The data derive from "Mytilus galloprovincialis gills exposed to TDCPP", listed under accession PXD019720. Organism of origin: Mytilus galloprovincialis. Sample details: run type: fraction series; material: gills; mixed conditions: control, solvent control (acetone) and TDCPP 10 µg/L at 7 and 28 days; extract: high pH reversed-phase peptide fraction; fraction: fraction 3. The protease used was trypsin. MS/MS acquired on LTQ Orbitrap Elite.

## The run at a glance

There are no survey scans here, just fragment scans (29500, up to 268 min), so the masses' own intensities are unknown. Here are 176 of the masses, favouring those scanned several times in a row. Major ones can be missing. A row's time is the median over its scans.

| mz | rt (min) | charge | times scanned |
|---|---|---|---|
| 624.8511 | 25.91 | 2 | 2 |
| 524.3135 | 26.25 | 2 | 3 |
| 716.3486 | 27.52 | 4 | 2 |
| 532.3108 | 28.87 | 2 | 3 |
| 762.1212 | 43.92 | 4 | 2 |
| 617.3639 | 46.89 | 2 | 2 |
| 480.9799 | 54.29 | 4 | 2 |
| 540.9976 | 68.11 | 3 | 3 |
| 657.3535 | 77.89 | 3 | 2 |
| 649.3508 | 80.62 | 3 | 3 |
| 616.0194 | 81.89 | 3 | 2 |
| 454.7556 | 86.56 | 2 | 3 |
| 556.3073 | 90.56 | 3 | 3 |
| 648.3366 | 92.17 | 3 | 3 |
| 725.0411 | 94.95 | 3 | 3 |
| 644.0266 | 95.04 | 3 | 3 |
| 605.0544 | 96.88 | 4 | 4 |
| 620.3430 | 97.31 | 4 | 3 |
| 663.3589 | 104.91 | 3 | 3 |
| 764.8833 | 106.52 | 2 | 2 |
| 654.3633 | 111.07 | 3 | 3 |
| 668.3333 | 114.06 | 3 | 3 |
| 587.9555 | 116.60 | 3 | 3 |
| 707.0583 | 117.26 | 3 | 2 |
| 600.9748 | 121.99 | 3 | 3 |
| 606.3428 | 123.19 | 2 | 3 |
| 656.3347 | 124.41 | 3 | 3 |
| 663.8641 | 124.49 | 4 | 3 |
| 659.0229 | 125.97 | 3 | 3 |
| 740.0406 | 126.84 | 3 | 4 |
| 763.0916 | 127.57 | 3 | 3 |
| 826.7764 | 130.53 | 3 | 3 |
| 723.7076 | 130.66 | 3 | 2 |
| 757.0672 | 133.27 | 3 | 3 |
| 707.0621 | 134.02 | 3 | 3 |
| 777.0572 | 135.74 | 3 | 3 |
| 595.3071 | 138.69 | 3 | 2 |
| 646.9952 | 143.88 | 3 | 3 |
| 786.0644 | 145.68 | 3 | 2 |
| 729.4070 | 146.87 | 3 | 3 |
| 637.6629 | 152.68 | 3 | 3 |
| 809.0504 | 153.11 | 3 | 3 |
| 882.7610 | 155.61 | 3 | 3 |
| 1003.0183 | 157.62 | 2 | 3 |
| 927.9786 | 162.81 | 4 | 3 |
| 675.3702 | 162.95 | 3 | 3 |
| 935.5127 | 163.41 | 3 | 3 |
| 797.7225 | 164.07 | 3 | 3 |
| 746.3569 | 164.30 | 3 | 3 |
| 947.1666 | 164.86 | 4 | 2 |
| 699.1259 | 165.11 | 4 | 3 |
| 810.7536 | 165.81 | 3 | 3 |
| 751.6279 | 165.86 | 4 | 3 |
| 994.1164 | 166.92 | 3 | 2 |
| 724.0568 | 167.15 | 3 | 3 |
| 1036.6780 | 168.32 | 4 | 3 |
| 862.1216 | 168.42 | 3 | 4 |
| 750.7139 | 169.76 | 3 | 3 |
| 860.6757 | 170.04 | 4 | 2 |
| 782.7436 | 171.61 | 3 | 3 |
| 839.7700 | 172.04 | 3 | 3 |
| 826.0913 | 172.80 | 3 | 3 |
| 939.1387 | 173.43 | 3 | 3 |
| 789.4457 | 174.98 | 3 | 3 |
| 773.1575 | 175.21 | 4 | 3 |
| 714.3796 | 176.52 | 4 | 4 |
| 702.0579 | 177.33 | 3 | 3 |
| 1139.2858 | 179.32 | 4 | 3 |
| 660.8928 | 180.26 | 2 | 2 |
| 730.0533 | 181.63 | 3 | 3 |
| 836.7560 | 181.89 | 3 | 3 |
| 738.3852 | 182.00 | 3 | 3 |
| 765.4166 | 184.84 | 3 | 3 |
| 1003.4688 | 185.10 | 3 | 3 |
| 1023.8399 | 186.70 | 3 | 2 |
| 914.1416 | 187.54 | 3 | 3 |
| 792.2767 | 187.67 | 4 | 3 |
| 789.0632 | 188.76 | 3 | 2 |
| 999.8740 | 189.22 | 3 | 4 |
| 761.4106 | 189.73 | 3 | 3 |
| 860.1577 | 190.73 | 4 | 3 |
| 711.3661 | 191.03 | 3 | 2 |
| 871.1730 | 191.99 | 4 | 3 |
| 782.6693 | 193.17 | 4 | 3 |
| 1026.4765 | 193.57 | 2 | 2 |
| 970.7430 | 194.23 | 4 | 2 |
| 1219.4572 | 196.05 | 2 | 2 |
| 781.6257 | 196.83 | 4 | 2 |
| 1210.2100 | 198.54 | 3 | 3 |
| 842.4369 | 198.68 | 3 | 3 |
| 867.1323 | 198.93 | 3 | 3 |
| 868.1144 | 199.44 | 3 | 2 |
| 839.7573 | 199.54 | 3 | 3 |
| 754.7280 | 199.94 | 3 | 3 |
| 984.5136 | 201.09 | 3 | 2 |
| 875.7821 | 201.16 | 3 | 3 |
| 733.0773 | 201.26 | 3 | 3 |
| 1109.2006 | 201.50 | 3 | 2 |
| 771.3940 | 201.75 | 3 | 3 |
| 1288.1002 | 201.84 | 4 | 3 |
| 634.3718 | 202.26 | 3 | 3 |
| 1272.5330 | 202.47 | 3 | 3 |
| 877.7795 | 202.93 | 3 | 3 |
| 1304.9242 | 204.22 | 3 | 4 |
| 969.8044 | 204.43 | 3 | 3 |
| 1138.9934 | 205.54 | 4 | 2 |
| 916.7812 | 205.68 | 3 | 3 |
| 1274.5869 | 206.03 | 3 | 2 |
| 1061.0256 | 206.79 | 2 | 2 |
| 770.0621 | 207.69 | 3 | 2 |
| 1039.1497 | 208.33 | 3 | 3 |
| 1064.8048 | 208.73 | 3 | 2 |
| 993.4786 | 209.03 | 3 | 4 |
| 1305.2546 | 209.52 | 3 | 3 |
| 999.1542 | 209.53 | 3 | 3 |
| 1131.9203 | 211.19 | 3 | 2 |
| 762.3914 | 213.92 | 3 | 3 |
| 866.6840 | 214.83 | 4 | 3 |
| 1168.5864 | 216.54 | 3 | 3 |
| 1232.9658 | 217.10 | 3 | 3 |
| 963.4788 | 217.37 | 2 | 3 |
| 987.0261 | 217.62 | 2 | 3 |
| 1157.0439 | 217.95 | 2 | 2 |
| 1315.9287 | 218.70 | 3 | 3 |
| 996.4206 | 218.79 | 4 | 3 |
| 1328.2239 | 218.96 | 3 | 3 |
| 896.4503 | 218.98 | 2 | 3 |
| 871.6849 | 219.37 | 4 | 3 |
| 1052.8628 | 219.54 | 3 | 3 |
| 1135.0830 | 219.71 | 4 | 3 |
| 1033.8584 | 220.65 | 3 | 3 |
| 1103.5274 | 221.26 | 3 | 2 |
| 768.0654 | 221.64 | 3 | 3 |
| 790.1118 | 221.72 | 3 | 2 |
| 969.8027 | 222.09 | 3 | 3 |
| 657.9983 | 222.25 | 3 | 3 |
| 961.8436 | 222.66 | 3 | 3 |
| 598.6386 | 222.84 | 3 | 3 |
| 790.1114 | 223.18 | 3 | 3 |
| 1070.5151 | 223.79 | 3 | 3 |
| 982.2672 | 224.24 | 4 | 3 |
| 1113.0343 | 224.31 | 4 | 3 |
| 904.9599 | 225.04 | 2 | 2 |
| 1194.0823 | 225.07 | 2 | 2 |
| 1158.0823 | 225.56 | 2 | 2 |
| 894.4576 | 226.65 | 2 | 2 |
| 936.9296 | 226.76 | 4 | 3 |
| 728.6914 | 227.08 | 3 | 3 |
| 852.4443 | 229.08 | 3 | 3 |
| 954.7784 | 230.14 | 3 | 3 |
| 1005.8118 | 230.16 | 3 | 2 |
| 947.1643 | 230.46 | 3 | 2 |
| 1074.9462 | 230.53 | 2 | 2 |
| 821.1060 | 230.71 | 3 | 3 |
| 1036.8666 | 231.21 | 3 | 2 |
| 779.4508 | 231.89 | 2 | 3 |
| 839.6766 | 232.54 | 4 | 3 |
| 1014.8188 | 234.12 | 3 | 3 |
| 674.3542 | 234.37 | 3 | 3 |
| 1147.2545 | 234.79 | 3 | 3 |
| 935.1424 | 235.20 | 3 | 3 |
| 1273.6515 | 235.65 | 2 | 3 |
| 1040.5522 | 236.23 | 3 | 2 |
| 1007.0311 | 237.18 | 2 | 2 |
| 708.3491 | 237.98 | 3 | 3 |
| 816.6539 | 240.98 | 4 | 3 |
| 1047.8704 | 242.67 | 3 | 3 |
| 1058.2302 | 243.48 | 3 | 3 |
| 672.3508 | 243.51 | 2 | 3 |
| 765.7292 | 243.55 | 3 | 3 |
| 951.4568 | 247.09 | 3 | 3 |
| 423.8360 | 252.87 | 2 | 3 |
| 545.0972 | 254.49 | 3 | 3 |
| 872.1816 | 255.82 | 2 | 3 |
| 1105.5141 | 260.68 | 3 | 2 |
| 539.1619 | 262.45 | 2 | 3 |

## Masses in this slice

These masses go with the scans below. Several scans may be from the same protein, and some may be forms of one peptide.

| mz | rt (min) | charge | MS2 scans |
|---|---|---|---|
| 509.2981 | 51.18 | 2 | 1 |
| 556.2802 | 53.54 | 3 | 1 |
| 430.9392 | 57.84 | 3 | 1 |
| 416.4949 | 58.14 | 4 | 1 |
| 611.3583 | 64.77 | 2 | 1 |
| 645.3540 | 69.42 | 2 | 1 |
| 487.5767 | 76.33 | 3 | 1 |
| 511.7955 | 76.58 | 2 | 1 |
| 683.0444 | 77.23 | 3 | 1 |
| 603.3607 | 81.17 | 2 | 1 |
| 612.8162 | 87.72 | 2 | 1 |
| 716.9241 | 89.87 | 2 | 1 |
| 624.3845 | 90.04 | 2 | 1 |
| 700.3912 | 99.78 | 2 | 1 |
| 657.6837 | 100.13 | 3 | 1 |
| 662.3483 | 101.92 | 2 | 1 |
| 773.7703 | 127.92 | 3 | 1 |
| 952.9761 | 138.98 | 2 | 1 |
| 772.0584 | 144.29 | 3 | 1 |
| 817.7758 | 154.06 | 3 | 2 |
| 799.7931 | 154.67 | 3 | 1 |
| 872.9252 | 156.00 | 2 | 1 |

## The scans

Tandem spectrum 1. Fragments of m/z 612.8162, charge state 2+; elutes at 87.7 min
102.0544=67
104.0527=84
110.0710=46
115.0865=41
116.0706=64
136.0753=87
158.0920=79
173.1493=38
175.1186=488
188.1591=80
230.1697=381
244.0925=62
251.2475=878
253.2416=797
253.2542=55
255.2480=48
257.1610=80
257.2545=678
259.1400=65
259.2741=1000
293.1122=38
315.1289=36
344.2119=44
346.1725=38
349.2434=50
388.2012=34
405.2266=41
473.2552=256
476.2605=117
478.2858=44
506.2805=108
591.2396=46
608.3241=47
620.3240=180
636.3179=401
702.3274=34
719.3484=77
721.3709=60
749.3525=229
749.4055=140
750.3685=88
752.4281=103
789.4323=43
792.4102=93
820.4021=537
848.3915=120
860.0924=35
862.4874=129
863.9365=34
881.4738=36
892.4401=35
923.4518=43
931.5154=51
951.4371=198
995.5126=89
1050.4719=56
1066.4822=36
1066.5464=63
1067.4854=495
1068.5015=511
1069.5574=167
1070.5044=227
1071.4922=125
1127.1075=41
Hits:
  [TMT6plex]-FENEAMVR (confidence 99%)
Annotation: {"175.1186": "y1", "405.2266": "y3", "476.2605": "y4", "719.3484": "y6", "848.3915": "y7", "506.2805": "b2", "620.3240": "b3", "820.4021": "b5", "951.4371": "b6", "158.0920": "y1-NH3", "257.1610": "y2-NH3", "388.2012": "y3-NH3", "702.3274": "y6-NH3", "349.2434": "a1", "478.2858": "a2", "792.4102": "a5", "923.4518": "a6", "315.1289": "internal-NEA", "102.0544": "imm. E", "104.0527": "imm. M", "230.1697": "whole tag"}
Likely also present: [TMT6plex]-NEYILSTR, charge 2, m/z 612.84; its peaks: b2 473.2552, b3 636.3179, b4 749.4055, y6 752.4281, b5 862.4874, y7 881.4738

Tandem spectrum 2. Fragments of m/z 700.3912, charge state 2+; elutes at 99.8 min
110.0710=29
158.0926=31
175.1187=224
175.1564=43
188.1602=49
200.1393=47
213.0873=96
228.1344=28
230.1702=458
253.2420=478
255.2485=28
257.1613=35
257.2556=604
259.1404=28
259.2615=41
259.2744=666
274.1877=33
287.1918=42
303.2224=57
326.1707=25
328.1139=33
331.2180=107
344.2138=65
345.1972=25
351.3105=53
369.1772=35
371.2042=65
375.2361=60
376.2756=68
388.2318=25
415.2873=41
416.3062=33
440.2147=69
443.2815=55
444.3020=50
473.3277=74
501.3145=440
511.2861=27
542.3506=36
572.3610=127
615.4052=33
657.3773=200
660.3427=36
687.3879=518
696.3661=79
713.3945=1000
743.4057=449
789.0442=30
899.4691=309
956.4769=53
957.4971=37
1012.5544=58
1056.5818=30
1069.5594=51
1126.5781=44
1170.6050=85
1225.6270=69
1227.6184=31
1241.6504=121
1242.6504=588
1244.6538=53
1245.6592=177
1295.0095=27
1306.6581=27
Hits:
  [TMT6plex]-TLQDPDLNVR (confidence 99%)
Annotation: {"175.1187": "y1", "274.1877": "y2", "388.2318": "y3", "501.3145": "y4", "713.3945": "y6", "956.4769": "y8", "1069.5594": "y9", "331.2180": "b1", "444.3020": "b2", "572.3610": "b3", "687.3879": "b4", "899.4691": "b6", "1012.5544": "b7", "158.0926": "y1-NH3", "257.1613": "y2-NH3", "371.2042": "y3-NH3", "696.3661": "y6-NH3", "303.2224": "a1", "416.3062": "a2", "326.1707": "internal-PDL", "328.1139": "internal-DPD", "440.2147": "internal-PDLN", "230.1702": "whole tag"}

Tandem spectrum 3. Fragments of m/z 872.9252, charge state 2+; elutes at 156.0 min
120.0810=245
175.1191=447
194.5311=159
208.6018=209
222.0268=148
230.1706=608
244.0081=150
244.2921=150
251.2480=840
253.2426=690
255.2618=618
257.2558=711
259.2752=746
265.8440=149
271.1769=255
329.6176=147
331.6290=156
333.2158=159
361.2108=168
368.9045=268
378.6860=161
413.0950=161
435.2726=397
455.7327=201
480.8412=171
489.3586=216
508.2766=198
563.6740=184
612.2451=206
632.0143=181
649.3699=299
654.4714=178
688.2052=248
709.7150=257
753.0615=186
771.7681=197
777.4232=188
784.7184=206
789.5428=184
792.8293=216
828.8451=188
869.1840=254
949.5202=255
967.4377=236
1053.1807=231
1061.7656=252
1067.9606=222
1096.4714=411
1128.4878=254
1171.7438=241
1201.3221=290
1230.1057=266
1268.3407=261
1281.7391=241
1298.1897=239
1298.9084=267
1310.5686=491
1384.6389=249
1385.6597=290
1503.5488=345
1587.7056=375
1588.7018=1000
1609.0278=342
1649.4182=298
Hits:
  [TMT6plex]-MFSGEGEEVDFIR (confidence 99%)
Annotation: {"175.1191": "y1", "435.2726": "y3", "649.3699": "y5", "1384.6389": "y12", "361.2108": "b1", "508.2766": "b2", "967.4377": "b7", "1096.4714": "b8", "1310.5686": "b10", "271.1769": "y2-NH3", "333.2158": "a1", "120.0810": "imm. F", "230.1706": "whole tag"}

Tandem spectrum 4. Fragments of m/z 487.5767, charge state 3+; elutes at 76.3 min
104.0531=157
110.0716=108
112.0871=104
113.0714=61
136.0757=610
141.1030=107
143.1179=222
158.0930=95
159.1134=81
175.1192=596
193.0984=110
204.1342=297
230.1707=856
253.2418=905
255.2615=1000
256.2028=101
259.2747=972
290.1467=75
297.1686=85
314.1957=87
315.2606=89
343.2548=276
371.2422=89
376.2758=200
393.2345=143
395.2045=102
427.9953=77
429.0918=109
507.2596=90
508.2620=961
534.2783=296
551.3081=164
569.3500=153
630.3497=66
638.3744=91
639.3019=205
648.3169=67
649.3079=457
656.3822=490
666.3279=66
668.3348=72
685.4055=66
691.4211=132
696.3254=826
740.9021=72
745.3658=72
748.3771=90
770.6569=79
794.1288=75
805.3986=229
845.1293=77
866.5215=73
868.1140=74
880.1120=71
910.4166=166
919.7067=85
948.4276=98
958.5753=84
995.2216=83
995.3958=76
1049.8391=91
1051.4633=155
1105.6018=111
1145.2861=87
Hits:
  [TMT6plex]-YDMGVDGYRR (confidence 99%)
Annotation: {"175.1192": "y1", "551.3081": "y4", "666.3279": "y5", "393.2345": "b1", "508.2620": "b2", "639.3019": "b3", "696.3254": "b4", "910.4166": "b6", "158.0930": "y1-NH3", "314.1957": "y2-NH3", "534.2783": "y4-NH3", "648.3169": "y5-H2O", "649.3079": "y5-NH3", "748.3771": "y6-NH3", "805.3986": "y7-NH3", "1051.4633": "y9-NH3", "104.0531": "imm. M", "112.0871": "imm. R-NH3", "136.0757": "imm. Y", "230.1707": "whole tag"}

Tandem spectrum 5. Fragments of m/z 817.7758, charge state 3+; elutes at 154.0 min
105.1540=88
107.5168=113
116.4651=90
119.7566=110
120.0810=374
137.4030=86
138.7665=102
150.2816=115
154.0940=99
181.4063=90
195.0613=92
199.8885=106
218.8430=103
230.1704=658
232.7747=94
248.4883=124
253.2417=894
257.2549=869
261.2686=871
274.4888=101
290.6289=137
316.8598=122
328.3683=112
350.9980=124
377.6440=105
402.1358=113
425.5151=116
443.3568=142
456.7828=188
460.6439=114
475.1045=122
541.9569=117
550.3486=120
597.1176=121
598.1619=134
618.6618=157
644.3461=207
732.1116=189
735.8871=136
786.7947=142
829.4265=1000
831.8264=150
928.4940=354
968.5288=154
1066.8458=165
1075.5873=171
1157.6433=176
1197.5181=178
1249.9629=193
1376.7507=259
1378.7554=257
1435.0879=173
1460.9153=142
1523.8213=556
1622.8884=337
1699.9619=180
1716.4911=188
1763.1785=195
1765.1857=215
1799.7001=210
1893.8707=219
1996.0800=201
Hits:
  [TMT6plex]-IEGDGQVFTTVADLDREK[TMT6plex] (confidence 60%)
Annotation: {"1075.5873": "y7", "1523.8213": "y11", "1622.8884": "y12", "644.3461": "b4", "829.4265": "b6", "928.4940": "b7", "1376.7507": "b11", "1157.6433": "y8-NH3", "120.0810": "imm. F", "230.1704": "whole tag"}

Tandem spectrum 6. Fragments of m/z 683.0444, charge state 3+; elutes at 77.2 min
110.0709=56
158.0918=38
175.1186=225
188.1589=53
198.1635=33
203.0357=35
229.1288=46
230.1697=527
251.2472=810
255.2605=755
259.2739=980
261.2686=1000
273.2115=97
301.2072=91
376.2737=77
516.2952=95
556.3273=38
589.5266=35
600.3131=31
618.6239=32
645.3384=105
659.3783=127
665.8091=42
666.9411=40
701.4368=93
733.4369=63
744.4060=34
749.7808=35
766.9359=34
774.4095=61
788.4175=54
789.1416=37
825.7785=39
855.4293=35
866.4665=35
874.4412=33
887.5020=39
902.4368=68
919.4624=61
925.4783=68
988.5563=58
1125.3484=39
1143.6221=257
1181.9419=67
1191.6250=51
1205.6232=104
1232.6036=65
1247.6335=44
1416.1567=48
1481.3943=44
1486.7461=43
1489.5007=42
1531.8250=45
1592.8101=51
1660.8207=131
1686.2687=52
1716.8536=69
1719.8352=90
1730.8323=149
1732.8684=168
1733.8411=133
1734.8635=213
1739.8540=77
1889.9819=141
Hits:
  [TMT6plex]-ASQEQEK[TMT6plex]ESALAAAR (confidence 90%)
Annotation: {"175.1186": "y1", "659.3783": "y7", "788.4175": "y8", "1531.8250": "y12", "301.2072": "b1", "516.2952": "b3", "645.3384": "b4", "902.4368": "b6", "158.0918": "y1-NH3", "229.1288": "y2-NH3", "273.2115": "a1", "874.4412": "a6", "230.1697": "whole tag"}

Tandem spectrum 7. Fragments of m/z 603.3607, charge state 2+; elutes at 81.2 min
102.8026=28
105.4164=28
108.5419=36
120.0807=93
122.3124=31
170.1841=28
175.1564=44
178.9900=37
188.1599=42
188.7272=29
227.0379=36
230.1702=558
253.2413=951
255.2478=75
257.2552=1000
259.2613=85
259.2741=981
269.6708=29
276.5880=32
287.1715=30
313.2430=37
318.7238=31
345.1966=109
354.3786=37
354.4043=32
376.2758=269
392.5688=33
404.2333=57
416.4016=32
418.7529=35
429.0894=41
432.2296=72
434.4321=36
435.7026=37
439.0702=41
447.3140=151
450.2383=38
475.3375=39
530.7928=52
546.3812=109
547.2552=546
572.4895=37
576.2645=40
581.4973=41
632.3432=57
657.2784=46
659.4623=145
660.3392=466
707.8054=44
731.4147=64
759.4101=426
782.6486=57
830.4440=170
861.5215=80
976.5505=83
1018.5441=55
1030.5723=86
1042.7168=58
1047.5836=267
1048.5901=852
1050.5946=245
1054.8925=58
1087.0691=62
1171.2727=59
Hits:
  [TMT6plex]-DSDLVAK[TMT6plex] (confidence 99%)
Annotation: {"376.2758": "y1", "447.3140": "y2", "546.3812": "y3", "659.4623": "y4", "861.5215": "y6", "345.1966": "b1", "432.2296": "b2", "547.2552": "b3", "660.3392": "b4", "759.4101": "b5", "830.4440": "b6", "404.2333": "a2", "632.3432": "a4", "731.4147": "a5", "230.1702": "whole tag"}

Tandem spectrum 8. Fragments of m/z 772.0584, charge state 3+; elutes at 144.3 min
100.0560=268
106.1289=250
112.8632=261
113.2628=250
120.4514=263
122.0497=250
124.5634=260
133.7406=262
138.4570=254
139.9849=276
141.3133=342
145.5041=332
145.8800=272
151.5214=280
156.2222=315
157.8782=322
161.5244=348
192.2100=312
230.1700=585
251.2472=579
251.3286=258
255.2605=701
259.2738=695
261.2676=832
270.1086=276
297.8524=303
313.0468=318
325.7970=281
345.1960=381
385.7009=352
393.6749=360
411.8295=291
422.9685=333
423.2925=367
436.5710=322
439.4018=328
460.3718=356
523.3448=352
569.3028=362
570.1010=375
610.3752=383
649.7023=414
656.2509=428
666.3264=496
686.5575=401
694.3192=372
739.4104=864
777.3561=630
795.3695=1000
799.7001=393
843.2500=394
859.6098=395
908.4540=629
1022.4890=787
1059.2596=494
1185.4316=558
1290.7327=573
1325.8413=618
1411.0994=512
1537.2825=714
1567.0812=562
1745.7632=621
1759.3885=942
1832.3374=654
Hits:
  [TMT6plex]-N[Deamidated]GEYTINPDGAGGVESFK[TMT6plex] (confidence 90%)
Annotation: {"523.3448": "y2", "610.3752": "y3", "739.4104": "y4", "345.1960": "b1", "694.3192": "b4", "795.3695": "b5", "908.4540": "b6", "1022.4890": "b7", "777.3561": "b5-H2O", "666.3264": "a4", "230.1700": "whole tag"}

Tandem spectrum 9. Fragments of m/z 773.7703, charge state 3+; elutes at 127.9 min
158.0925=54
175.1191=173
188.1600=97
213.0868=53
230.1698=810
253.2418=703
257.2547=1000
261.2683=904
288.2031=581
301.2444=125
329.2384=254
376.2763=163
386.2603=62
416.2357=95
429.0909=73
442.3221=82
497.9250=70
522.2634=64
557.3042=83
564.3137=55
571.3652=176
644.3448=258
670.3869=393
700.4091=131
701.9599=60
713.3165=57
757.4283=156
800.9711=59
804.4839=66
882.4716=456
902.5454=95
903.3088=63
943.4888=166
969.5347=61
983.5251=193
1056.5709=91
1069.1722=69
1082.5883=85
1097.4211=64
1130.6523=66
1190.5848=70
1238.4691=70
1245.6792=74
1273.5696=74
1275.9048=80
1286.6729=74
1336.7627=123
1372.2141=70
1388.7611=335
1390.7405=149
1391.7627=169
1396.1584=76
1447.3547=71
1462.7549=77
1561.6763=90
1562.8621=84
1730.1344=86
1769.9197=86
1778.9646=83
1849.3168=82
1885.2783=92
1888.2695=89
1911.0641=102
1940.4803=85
Hits:
  [TMT6plex]-VIEEGPEPK[TMT6plex]PDLPGDLR (confidence 99%)
Annotation: {"175.1191": "y1", "288.2031": "y2", "557.3042": "y5", "670.3869": "y6", "882.4716": "y8", "1562.8621": "y12", "329.2384": "b1", "442.3221": "b2", "571.3652": "b3", "700.4091": "b4", "757.4283": "b5", "983.5251": "b7", "158.0925": "y1-NH3", "301.2444": "a1", "230.1698": "whole tag"}

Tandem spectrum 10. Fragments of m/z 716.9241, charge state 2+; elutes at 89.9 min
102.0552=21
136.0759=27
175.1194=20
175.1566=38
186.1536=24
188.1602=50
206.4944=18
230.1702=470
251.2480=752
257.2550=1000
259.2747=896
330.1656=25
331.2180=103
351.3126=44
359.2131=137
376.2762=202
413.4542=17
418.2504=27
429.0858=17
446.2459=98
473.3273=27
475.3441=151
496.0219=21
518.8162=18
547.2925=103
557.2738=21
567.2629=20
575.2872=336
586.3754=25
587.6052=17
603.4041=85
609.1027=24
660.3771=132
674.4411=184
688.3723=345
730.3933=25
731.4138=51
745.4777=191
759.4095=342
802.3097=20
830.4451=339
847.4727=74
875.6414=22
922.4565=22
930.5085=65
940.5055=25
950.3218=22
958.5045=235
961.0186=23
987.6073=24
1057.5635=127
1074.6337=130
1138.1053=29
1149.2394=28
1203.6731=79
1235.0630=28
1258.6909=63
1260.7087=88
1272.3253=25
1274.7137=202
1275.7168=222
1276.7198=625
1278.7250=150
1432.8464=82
Hits:
  [TMT6plex]-ESELAAQVK[TMT6plex] (confidence 99%)
Annotation: {"376.2762": "y1", "475.3441": "y2", "603.4041": "y3", "674.4411": "y4", "745.4777": "y5", "987.6073": "y7", "1074.6337": "y8", "359.2131": "b1", "446.2459": "b2", "575.2872": "b3", "688.3723": "b4", "759.4095": "b5", "830.4451": "b6", "958.5045": "b7", "586.3754": "y3-NH3", "557.2738": "b3-H2O", "331.2180": "a1", "418.2504": "a2", "547.2925": "a3", "660.3771": "a4", "731.4138": "a5", "930.5085": "a7", "1432.8464": "parent", "330.1656": "internal-SEL", "102.0552": "imm. E", "230.1702": "whole tag"}

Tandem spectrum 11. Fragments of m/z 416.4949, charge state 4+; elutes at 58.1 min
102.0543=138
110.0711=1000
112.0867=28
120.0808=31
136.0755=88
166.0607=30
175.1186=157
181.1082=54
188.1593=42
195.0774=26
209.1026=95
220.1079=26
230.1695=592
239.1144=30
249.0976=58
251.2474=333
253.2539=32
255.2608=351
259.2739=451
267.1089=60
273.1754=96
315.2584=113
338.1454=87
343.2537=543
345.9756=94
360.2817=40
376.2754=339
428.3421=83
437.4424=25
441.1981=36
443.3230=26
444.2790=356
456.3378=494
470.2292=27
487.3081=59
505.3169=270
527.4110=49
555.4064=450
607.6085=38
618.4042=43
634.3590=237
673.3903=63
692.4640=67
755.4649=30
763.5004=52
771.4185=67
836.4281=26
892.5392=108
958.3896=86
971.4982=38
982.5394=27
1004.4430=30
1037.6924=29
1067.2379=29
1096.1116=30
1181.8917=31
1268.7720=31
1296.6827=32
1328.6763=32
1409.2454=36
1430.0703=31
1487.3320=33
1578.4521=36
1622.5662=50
Hits:
  [TMT6plex]-LIVHAEHEEK[TMT6plex] (confidence 99%)
Annotation: {"376.2754": "y1", "505.3169": "y2", "634.3590": "y3", "771.4185": "y4", "971.4982": "y6", "343.2537": "b1", "456.3378": "b2", "555.4064": "b3", "692.4640": "b4", "763.5004": "b5", "892.5392": "b6", "487.3081": "y2-H2O", "315.2584": "a1", "428.3421": "a2", "527.4110": "a3", "181.1082": "internal-HA-CO", "209.1026": "internal-HA", "239.1144": "internal-EH-CO", "249.0976": "internal-EH-H2O", "267.1089": "internal-EH", "338.1454": "internal-HAE", "102.0543": "imm. E", "110.0711": "imm. H", "230.1695": "whole tag"}

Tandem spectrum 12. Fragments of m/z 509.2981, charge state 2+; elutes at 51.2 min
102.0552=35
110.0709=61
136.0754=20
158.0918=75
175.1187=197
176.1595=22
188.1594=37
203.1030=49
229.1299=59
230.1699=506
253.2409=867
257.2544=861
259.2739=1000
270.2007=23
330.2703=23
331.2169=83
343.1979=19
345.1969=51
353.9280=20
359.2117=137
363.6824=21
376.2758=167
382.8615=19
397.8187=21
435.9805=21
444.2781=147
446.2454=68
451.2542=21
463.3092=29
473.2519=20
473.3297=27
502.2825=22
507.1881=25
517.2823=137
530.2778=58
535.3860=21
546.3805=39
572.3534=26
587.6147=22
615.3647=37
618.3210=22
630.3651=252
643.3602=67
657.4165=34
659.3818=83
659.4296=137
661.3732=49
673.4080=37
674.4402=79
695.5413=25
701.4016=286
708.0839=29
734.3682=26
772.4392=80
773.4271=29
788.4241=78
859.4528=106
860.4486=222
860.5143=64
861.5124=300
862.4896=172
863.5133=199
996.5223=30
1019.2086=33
Hits:
  [TMT6plex]-ESALAAAR (confidence 99%)
Annotation: {"175.1187": "y1", "572.3534": "y6", "659.3818": "y7", "359.2117": "b1", "446.2454": "b2", "517.2823": "b3", "630.3651": "b4", "701.4016": "b5", "772.4392": "b6", "158.0918": "y1-NH3", "229.1299": "y2-NH3", "331.2169": "a1", "673.4080": "a5", "102.0552": "imm. E", "230.1699": "whole tag"}

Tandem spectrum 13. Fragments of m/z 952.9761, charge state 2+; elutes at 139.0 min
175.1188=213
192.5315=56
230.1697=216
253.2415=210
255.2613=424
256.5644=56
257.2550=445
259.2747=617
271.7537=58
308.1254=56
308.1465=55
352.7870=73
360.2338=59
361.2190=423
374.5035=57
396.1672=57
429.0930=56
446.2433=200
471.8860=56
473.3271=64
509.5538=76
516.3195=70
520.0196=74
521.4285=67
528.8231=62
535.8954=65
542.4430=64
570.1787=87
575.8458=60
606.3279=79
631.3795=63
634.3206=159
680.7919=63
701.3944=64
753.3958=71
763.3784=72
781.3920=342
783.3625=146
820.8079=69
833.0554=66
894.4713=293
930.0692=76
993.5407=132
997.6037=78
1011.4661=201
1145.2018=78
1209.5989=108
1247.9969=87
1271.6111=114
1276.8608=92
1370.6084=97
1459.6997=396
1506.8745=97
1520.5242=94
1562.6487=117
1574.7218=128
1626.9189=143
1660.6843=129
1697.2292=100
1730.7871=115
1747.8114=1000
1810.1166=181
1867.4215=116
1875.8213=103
Hits:
  [TMT6plex]-TDTSFIVESYGDSVR (confidence 99%)
Annotation: {"175.1188": "y1", "361.2190": "y3", "783.3625": "y7", "1011.4661": "y9", "1271.6111": "y11", "1459.6997": "y13", "1574.7218": "y14", "446.2433": "b2", "634.3206": "b4", "781.3920": "b5", "894.4713": "b6", "993.5407": "b7", "1209.5989": "b9", "763.3784": "b5-H2O", "606.3279": "a4", "753.3958": "a5", "308.1254": "internal-SYG", "230.1697": "whole tag"}

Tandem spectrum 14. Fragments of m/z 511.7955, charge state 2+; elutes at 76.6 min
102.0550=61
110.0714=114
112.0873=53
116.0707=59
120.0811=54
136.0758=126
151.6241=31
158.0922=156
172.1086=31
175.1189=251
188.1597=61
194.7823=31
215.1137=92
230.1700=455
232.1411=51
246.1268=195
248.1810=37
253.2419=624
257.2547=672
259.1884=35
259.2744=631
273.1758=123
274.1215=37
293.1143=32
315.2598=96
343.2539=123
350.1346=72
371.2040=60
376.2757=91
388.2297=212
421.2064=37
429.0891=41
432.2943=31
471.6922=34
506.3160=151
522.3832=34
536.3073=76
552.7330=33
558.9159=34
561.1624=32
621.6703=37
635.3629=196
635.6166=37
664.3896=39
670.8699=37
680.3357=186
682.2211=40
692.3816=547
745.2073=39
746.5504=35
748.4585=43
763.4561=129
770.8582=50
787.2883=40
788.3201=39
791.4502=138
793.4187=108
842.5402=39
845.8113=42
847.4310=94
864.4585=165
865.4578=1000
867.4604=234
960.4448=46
Hits:
  [TMT6plex]-LYEGVGR (confidence 98%)
Annotation: {"175.1189": "y1", "232.1411": "y2", "388.2297": "y4", "680.3357": "y6", "343.2539": "b1", "506.3160": "b2", "635.3629": "b3", "692.3816": "b4", "791.4502": "b5", "158.0922": "y1-NH3", "215.1137": "y2-NH3", "371.2040": "y4-NH3", "315.2598": "a1", "664.3896": "a4", "763.4561": "a5", "350.1346": "internal-YEG", "102.0550": "imm. E", "112.0873": "imm. R-NH3", "136.0758": "imm. Y", "230.1700": "whole tag"}

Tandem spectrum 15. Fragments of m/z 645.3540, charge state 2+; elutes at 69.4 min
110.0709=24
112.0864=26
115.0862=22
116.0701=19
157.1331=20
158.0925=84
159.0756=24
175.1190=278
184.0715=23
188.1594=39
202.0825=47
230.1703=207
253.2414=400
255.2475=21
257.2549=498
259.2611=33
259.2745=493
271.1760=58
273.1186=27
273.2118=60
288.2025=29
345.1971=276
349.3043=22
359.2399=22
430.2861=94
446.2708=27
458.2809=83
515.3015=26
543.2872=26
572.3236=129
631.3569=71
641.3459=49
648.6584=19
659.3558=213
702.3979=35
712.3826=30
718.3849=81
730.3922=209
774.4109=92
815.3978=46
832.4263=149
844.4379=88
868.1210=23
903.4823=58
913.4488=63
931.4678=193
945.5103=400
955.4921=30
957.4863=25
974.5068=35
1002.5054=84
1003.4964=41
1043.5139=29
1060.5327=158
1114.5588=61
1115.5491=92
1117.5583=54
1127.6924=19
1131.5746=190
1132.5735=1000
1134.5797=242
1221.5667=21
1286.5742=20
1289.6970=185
Hits:
  [TMT6plex]-DINSANSALR (confidence 99%)
Annotation: {"175.1190": "y1", "288.2025": "y2", "359.2399": "y3", "446.2708": "y4", "631.3569": "y6", "718.3849": "y7", "832.4263": "y8", "945.5103": "y9", "345.1971": "b1", "458.2809": "b2", "572.3236": "b3", "659.3558": "b4", "730.3922": "b5", "844.4379": "b6", "931.4678": "b7", "1002.5054": "b8", "158.0925": "y1-NH3", "271.1760": "y2-NH3", "543.2872": "y5-NH3", "815.3978": "y8-NH3", "641.3459": "b4-H2O", "712.3826": "b5-H2O", "913.4488": "b7-H2O", "430.2861": "a2", "702.3979": "a5", "974.5068": "a8", "1289.6970": "parent", "273.1186": "internal-NSA", "112.0864": "imm. R-NH3", "230.1703": "whole tag"}

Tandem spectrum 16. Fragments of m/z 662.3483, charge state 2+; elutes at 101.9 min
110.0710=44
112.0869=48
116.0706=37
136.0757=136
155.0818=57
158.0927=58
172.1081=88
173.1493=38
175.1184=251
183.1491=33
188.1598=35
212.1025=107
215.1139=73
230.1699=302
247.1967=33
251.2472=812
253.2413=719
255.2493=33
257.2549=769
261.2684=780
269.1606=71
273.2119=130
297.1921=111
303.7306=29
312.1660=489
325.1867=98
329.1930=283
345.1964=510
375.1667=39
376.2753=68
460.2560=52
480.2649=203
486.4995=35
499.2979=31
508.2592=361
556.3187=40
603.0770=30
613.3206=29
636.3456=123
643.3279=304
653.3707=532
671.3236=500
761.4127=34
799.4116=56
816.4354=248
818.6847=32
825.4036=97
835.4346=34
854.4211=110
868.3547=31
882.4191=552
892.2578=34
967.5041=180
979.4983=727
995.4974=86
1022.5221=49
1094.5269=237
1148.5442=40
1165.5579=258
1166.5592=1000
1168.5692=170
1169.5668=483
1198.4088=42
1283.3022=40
Hits:
  [TMT6plex]-DYYPGGLPGR (confidence 99%)
Annotation: {"175.1184": "y1", "329.1930": "y3", "499.2979": "y5", "556.3187": "y6", "653.3707": "y7", "816.4354": "y8", "979.4983": "y9", "345.1964": "b1", "508.2592": "b2", "671.3236": "b3", "825.4036": "b5", "882.4191": "b6", "995.4974": "b7", "158.0927": "y1-NH3", "215.1139": "y2-NH3", "312.1660": "y3-NH3", "636.3456": "y7-NH3", "799.4116": "y8-NH3", "480.2649": "a2", "643.3279": "a3", "854.4211": "a6", "967.5041": "a7", "155.0818": "internal-PG", "212.1025": "internal-PGG", "325.1867": "internal-PGGL", "375.1667": "internal-YPGG", "112.0869": "imm. R-NH3", "136.0757": "imm. Y", "230.1699": "whole tag"}

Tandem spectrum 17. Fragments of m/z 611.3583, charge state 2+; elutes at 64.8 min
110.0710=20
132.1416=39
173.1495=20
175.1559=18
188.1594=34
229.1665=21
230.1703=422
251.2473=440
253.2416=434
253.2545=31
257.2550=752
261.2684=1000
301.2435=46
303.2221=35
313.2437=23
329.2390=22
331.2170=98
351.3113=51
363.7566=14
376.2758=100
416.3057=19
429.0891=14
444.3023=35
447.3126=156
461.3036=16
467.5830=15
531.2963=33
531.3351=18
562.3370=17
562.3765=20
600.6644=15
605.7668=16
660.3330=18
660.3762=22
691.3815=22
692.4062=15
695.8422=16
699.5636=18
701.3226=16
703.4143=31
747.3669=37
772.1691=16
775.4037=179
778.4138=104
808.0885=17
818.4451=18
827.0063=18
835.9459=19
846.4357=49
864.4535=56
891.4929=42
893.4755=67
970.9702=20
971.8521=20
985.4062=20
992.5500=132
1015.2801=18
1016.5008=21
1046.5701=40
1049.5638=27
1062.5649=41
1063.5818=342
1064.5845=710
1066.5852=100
Hits:
  [TMT6plex]-TLSEDAK[TMT6plex] (confidence 85%)
Annotation: {"376.2758": "y1", "447.3126": "y2", "562.3370": "y3", "691.3815": "y4", "778.4138": "y5", "891.4929": "y6", "331.2170": "b1", "444.3023": "b2", "531.3351": "b3", "660.3762": "b4", "775.4037": "b5", "846.4357": "b6", "303.2221": "a1", "416.3057": "a2", "818.4451": "a6", "230.1703": "whole tag"}

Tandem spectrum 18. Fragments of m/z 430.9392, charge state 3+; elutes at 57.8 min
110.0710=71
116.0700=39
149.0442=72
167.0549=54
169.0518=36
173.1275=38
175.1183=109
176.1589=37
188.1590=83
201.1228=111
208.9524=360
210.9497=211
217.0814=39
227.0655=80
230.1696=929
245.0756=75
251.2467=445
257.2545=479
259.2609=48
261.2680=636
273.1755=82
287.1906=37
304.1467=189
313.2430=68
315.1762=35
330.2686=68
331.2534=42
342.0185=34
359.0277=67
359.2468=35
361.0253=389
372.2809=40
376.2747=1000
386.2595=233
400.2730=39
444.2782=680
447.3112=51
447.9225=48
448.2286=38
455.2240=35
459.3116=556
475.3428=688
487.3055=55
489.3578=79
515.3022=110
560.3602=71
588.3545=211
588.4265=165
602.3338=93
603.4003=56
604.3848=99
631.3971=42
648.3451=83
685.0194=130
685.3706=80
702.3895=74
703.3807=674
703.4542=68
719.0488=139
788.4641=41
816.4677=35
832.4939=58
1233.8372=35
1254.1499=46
Hits:
  TK[TMT6plex]EDLVK[TMT6plex] (confidence 99%)
Annotation: {"376.2747": "y1", "475.3428": "y2", "588.4265": "y3", "703.4542": "y4", "832.4939": "y5", "459.3116": "b2", "588.3545": "b3", "703.3807": "b4", "816.4677": "b5", "359.2468": "y1-NH3", "685.3706": "b4-H2O", "560.3602": "a3", "788.4641": "a5", "602.3338": "internal-K[TMT6plex]ED", "230.1696": "whole tag"}

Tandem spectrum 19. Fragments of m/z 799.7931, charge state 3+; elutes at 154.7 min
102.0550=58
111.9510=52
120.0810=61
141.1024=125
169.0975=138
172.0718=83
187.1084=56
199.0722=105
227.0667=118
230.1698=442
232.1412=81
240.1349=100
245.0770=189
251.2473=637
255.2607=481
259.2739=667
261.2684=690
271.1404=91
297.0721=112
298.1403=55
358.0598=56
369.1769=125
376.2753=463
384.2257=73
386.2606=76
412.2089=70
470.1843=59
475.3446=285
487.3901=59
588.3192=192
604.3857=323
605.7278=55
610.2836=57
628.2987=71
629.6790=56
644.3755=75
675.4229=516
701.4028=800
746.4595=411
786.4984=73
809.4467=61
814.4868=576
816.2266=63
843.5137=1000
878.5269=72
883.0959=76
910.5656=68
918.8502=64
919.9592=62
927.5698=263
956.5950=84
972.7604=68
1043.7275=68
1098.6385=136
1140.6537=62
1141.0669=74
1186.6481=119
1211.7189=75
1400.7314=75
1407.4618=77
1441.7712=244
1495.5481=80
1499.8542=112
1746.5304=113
Hits:
  EDVGNLILK[TMT6plex]DDLPAAEVK[TMT6plex] (confidence 99%)
Annotation: {"376.2753": "y1", "475.3446": "y2", "604.3857": "y3", "675.4229": "y4", "746.4595": "y5", "843.5137": "y6", "956.5950": "y7", "1186.6481": "y9", "245.0770": "b2", "628.2987": "b6", "1211.7189": "b9", "1441.7712": "b11", "227.0667": "b2-H2O", "610.2836": "b6-H2O", "102.0550": "a1", "240.1349": "internal-PAA", "271.1404": "internal-VGN", "369.1769": "internal-PAAE", "384.2257": "internal-VGNL", "588.3192": "internal-K[TMT6plex]DD", "701.4028": "internal-LK[TMT6plex]DD", "230.1698": "whole tag"}

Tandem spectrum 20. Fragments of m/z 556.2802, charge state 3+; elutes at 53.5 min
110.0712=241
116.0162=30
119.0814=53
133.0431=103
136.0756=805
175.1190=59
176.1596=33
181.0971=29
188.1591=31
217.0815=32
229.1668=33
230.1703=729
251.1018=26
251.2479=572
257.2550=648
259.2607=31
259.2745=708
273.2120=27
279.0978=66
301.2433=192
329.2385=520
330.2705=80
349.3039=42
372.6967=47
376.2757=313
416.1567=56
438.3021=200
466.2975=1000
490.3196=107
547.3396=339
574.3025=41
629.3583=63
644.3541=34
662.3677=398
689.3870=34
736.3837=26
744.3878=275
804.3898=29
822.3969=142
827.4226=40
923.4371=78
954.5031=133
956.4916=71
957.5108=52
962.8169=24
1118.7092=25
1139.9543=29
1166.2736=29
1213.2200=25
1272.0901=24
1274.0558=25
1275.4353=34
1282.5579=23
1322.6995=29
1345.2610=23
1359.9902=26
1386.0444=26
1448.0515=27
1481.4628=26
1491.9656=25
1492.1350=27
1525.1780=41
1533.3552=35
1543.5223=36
Hits:
  [TMT6plex]-VHYDTC[Carbamidomethyl]DGNK[TMT6plex] (confidence 99%)
Annotation: {"376.2757": "y1", "490.3196": "y2", "547.3396": "y3", "662.3677": "y4", "822.3969": "y5", "923.4371": "y6", "329.2385": "b1", "466.2975": "b2", "629.3583": "b3", "744.3878": "b4", "372.6967": "b4++", "644.3541": "y4-H2O", "804.3898": "y5-H2O", "827.4226": "b5-H2O", "301.2433": "a1", "438.3021": "a2", "217.0815": "internal-DT", "251.1018": "internal-YD-CO", "279.0978": "internal-YD", "416.1567": "internal-HYD", "110.0712": "imm. H", "133.0431": "imm. C(cam)", "136.0756": "imm. Y", "230.1703": "whole tag"}

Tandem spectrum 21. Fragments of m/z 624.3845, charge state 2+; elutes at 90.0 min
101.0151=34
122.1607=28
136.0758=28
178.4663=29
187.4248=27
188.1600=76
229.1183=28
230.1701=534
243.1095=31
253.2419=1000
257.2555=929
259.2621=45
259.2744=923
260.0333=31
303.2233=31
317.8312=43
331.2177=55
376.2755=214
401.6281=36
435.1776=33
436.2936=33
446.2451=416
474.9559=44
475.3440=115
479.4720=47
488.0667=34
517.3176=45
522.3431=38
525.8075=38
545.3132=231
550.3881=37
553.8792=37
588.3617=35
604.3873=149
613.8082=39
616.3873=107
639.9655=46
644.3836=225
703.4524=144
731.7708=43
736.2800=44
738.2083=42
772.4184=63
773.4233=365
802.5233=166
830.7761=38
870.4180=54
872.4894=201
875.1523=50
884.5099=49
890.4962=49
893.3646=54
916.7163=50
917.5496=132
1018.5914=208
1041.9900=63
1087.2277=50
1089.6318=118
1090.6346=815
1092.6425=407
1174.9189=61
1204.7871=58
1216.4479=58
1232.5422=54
Hits:
  [TMT6plex]-TDVVEVK[TMT6plex] (confidence 99%)
Annotation: {"376.2755": "y1", "475.3440": "y2", "604.3873": "y3", "703.4524": "y4", "802.5233": "y5", "917.5496": "y6", "331.2177": "b1", "446.2451": "b2", "545.3132": "b3", "644.3836": "b4", "773.4233": "b5", "872.4894": "b6", "303.2233": "a1", "517.3176": "a3", "616.3873": "a4", "230.1701": "whole tag"}

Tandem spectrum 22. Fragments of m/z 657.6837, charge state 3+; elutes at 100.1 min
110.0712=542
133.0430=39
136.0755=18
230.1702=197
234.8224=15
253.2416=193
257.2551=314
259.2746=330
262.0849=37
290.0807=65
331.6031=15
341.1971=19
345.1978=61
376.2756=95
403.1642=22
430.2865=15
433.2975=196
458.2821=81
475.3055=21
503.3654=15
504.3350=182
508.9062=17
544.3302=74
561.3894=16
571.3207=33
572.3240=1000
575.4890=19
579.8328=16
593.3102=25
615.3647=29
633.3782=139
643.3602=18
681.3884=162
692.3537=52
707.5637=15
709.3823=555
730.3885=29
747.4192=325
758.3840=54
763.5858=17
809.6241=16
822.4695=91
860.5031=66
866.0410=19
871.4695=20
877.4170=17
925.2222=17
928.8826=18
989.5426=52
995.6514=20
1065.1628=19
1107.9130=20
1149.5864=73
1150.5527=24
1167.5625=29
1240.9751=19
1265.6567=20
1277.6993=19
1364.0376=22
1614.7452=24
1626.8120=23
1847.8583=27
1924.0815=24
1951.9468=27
Hits:
  [TMT6plex]-DLNHIC[Carbamidomethyl]EINEAGK[TMT6plex] (confidence 99%)
Annotation: {"376.2756": "y1", "433.2975": "y2", "504.3350": "y3", "633.3782": "y4", "747.4192": "y5", "860.5031": "y6", "989.5426": "y7", "1149.5864": "y8", "345.1978": "b1", "458.2821": "b2", "572.3240": "b3", "709.3823": "b4", "822.4695": "b5", "615.3647": "y4-H2O", "730.3885": "y5-NH3", "692.3537": "b4-NH3", "430.2865": "a2", "544.3302": "a3", "681.3884": "a4", "262.0849": "internal-C[Carbamidomethyl]E-CO", "290.0807": "internal-C[Carbamidomethyl]E", "403.1642": "internal-IC[Carbamidomethyl]E", "110.0712": "imm. H", "133.0430": "imm. C(cam)", "230.1702": "whole tag"}

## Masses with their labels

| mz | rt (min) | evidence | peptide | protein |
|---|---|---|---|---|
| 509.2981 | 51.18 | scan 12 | [TMT6plex]-ESALAAAR | eIF4G (A0A140D2S1) |
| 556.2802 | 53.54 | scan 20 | [TMT6plex]-VHYDTC[Carbamidomethyl]DGNK[TMT6plex] | Fibrillin 1 (A0A8B6FAX5) |
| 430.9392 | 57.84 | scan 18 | TK[TMT6plex]EDLVK[TMT6plex] | Endoplasmic reticulum transmembrane protein (A0A8B6F1A7) |
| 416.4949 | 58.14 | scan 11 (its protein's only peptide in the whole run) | [TMT6plex]-LIVHAEHEEK[TMT6plex] | SHSP domain-containing protein (A0A8B6DTY9) (rests on one peptide) |
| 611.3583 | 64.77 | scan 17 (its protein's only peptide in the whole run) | [TMT6plex]-TLSEDAK[TMT6plex] | ATP-binding cassette, subfamily A (ABC1), member 1 (A0A8B6F162) (rests on one peptide) |
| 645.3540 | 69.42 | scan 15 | [TMT6plex]-DINSANSALR | U1 small nuclear ribonucleoprotein A (A0A8B6CJM7) |
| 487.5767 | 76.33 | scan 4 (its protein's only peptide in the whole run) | [TMT6plex]-YDMGVDGYRR | Y-box-binding protein 1 (A0A8B6CIF3) (rests on one peptide) |
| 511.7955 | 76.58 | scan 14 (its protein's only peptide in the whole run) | [TMT6plex]-LYEGVGR | Prefoldin subunit 1 (A0A8B6GLG4) (rests on one peptide) |
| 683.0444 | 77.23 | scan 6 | [TMT6plex]-ASQEQEK[TMT6plex]ESALAAAR | eIF4G (A0A140D2S1) |
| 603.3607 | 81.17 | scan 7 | [TMT6plex]-DSDLVAK[TMT6plex] | U1 small nuclear ribonucleoprotein A (A0A8B6CJM7) |
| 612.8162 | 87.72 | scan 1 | [TMT6plex]-FENEAMVR | Fibrillin 1 (A0A8B6FAX5) |
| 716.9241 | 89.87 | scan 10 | [TMT6plex]-ESELAAQVK[TMT6plex] | Endoplasmic reticulum transmembrane protein (A0A8B6F1A7) |
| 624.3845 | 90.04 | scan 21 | [TMT6plex]-TDVVEVK[TMT6plex] | Dynein heavy chain, axonemal (A0A8B6GFB5) |
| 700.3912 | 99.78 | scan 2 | [TMT6plex]-TLQDPDLNVR | Cullin-associated NEDD8-dissociated protein 1 (A0A8B6GZC3) |
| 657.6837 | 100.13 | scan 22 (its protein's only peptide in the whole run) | [TMT6plex]-DLNHIC[Carbamidomethyl]EINEAGK[TMT6plex] | Hypoxanthine phosphoribosyltransferase (A0A8B6GN96) (rests on one peptide) |
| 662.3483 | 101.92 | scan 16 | [TMT6plex]-DYYPGGLPGR | Fibrillin 1 (A0A8B6FAX5) |
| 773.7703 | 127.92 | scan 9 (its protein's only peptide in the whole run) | [TMT6plex]-VIEEGPEPK[TMT6plex]PDLPGDLR | Intron-binding protein aquarius (A0A8B6FNS3) (rests on one peptide) |
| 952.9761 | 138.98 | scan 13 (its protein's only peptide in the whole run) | [TMT6plex]-TDTSFIVESYGDSVR | Uncharacterized protein (A0A8B6D801) (rests on one peptide) |
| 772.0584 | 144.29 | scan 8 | [TMT6plex]-N[Deamidated]GEYTINPDGAGGVESFK[TMT6plex] | Fibrillin 1 (A0A8B6FAX5) |
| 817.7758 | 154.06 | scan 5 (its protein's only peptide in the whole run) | [TMT6plex]-IEGDGQVFTTVADLDREK[TMT6plex] (uncertain) | Uncharacterized protein (A0A8B6HIH3), if the peptide is right (rests on one peptide) |
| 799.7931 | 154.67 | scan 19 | EDVGNLILK[TMT6plex]DDLPAAEVK[TMT6plex] | Fibrillin 1 (A0A8B6FAX5) |
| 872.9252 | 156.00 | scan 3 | [TMT6plex]-MFSGEGEEVDFIR | Dynein heavy chain, axonemal (A0A8B6GFB5) |

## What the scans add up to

- Scans 1, 8, 16, 19 and 20: 5 peptides of Fibrillin 1 (MGAL_10B019865, A0A8B6FAX5). These scans cover residues 17-26, 256-273, 305-330 and 404-413 of its 663 residues.
- Scans 3 and 21: 2 peptides of Dynein heavy chain, axonemal (MGAL_10B021049, A0A8B6GFB5). These scans cover residues 1319-1331 and 2885-2891 of its 3088 residues.
- Scans 6 and 12: 2 peptides of eIF4G (A0A140D2S1). These scans cover residues 1254-1268 of its 1672 residues.
- Scans 7 and 15: 2 peptides of U1 small nuclear ribonucleoprotein A (MGAL_10B086319, A0A8B6CJM7). These scans cover residues 58-67 and 87-93 of its 242 residues.
- Scans 10 and 18: 2 peptides of Endoplasmic reticulum transmembrane protein (MGAL_10B048611, A0A8B6F1A7). These scans cover residues 88-96 and 181-187 of its 235 residues.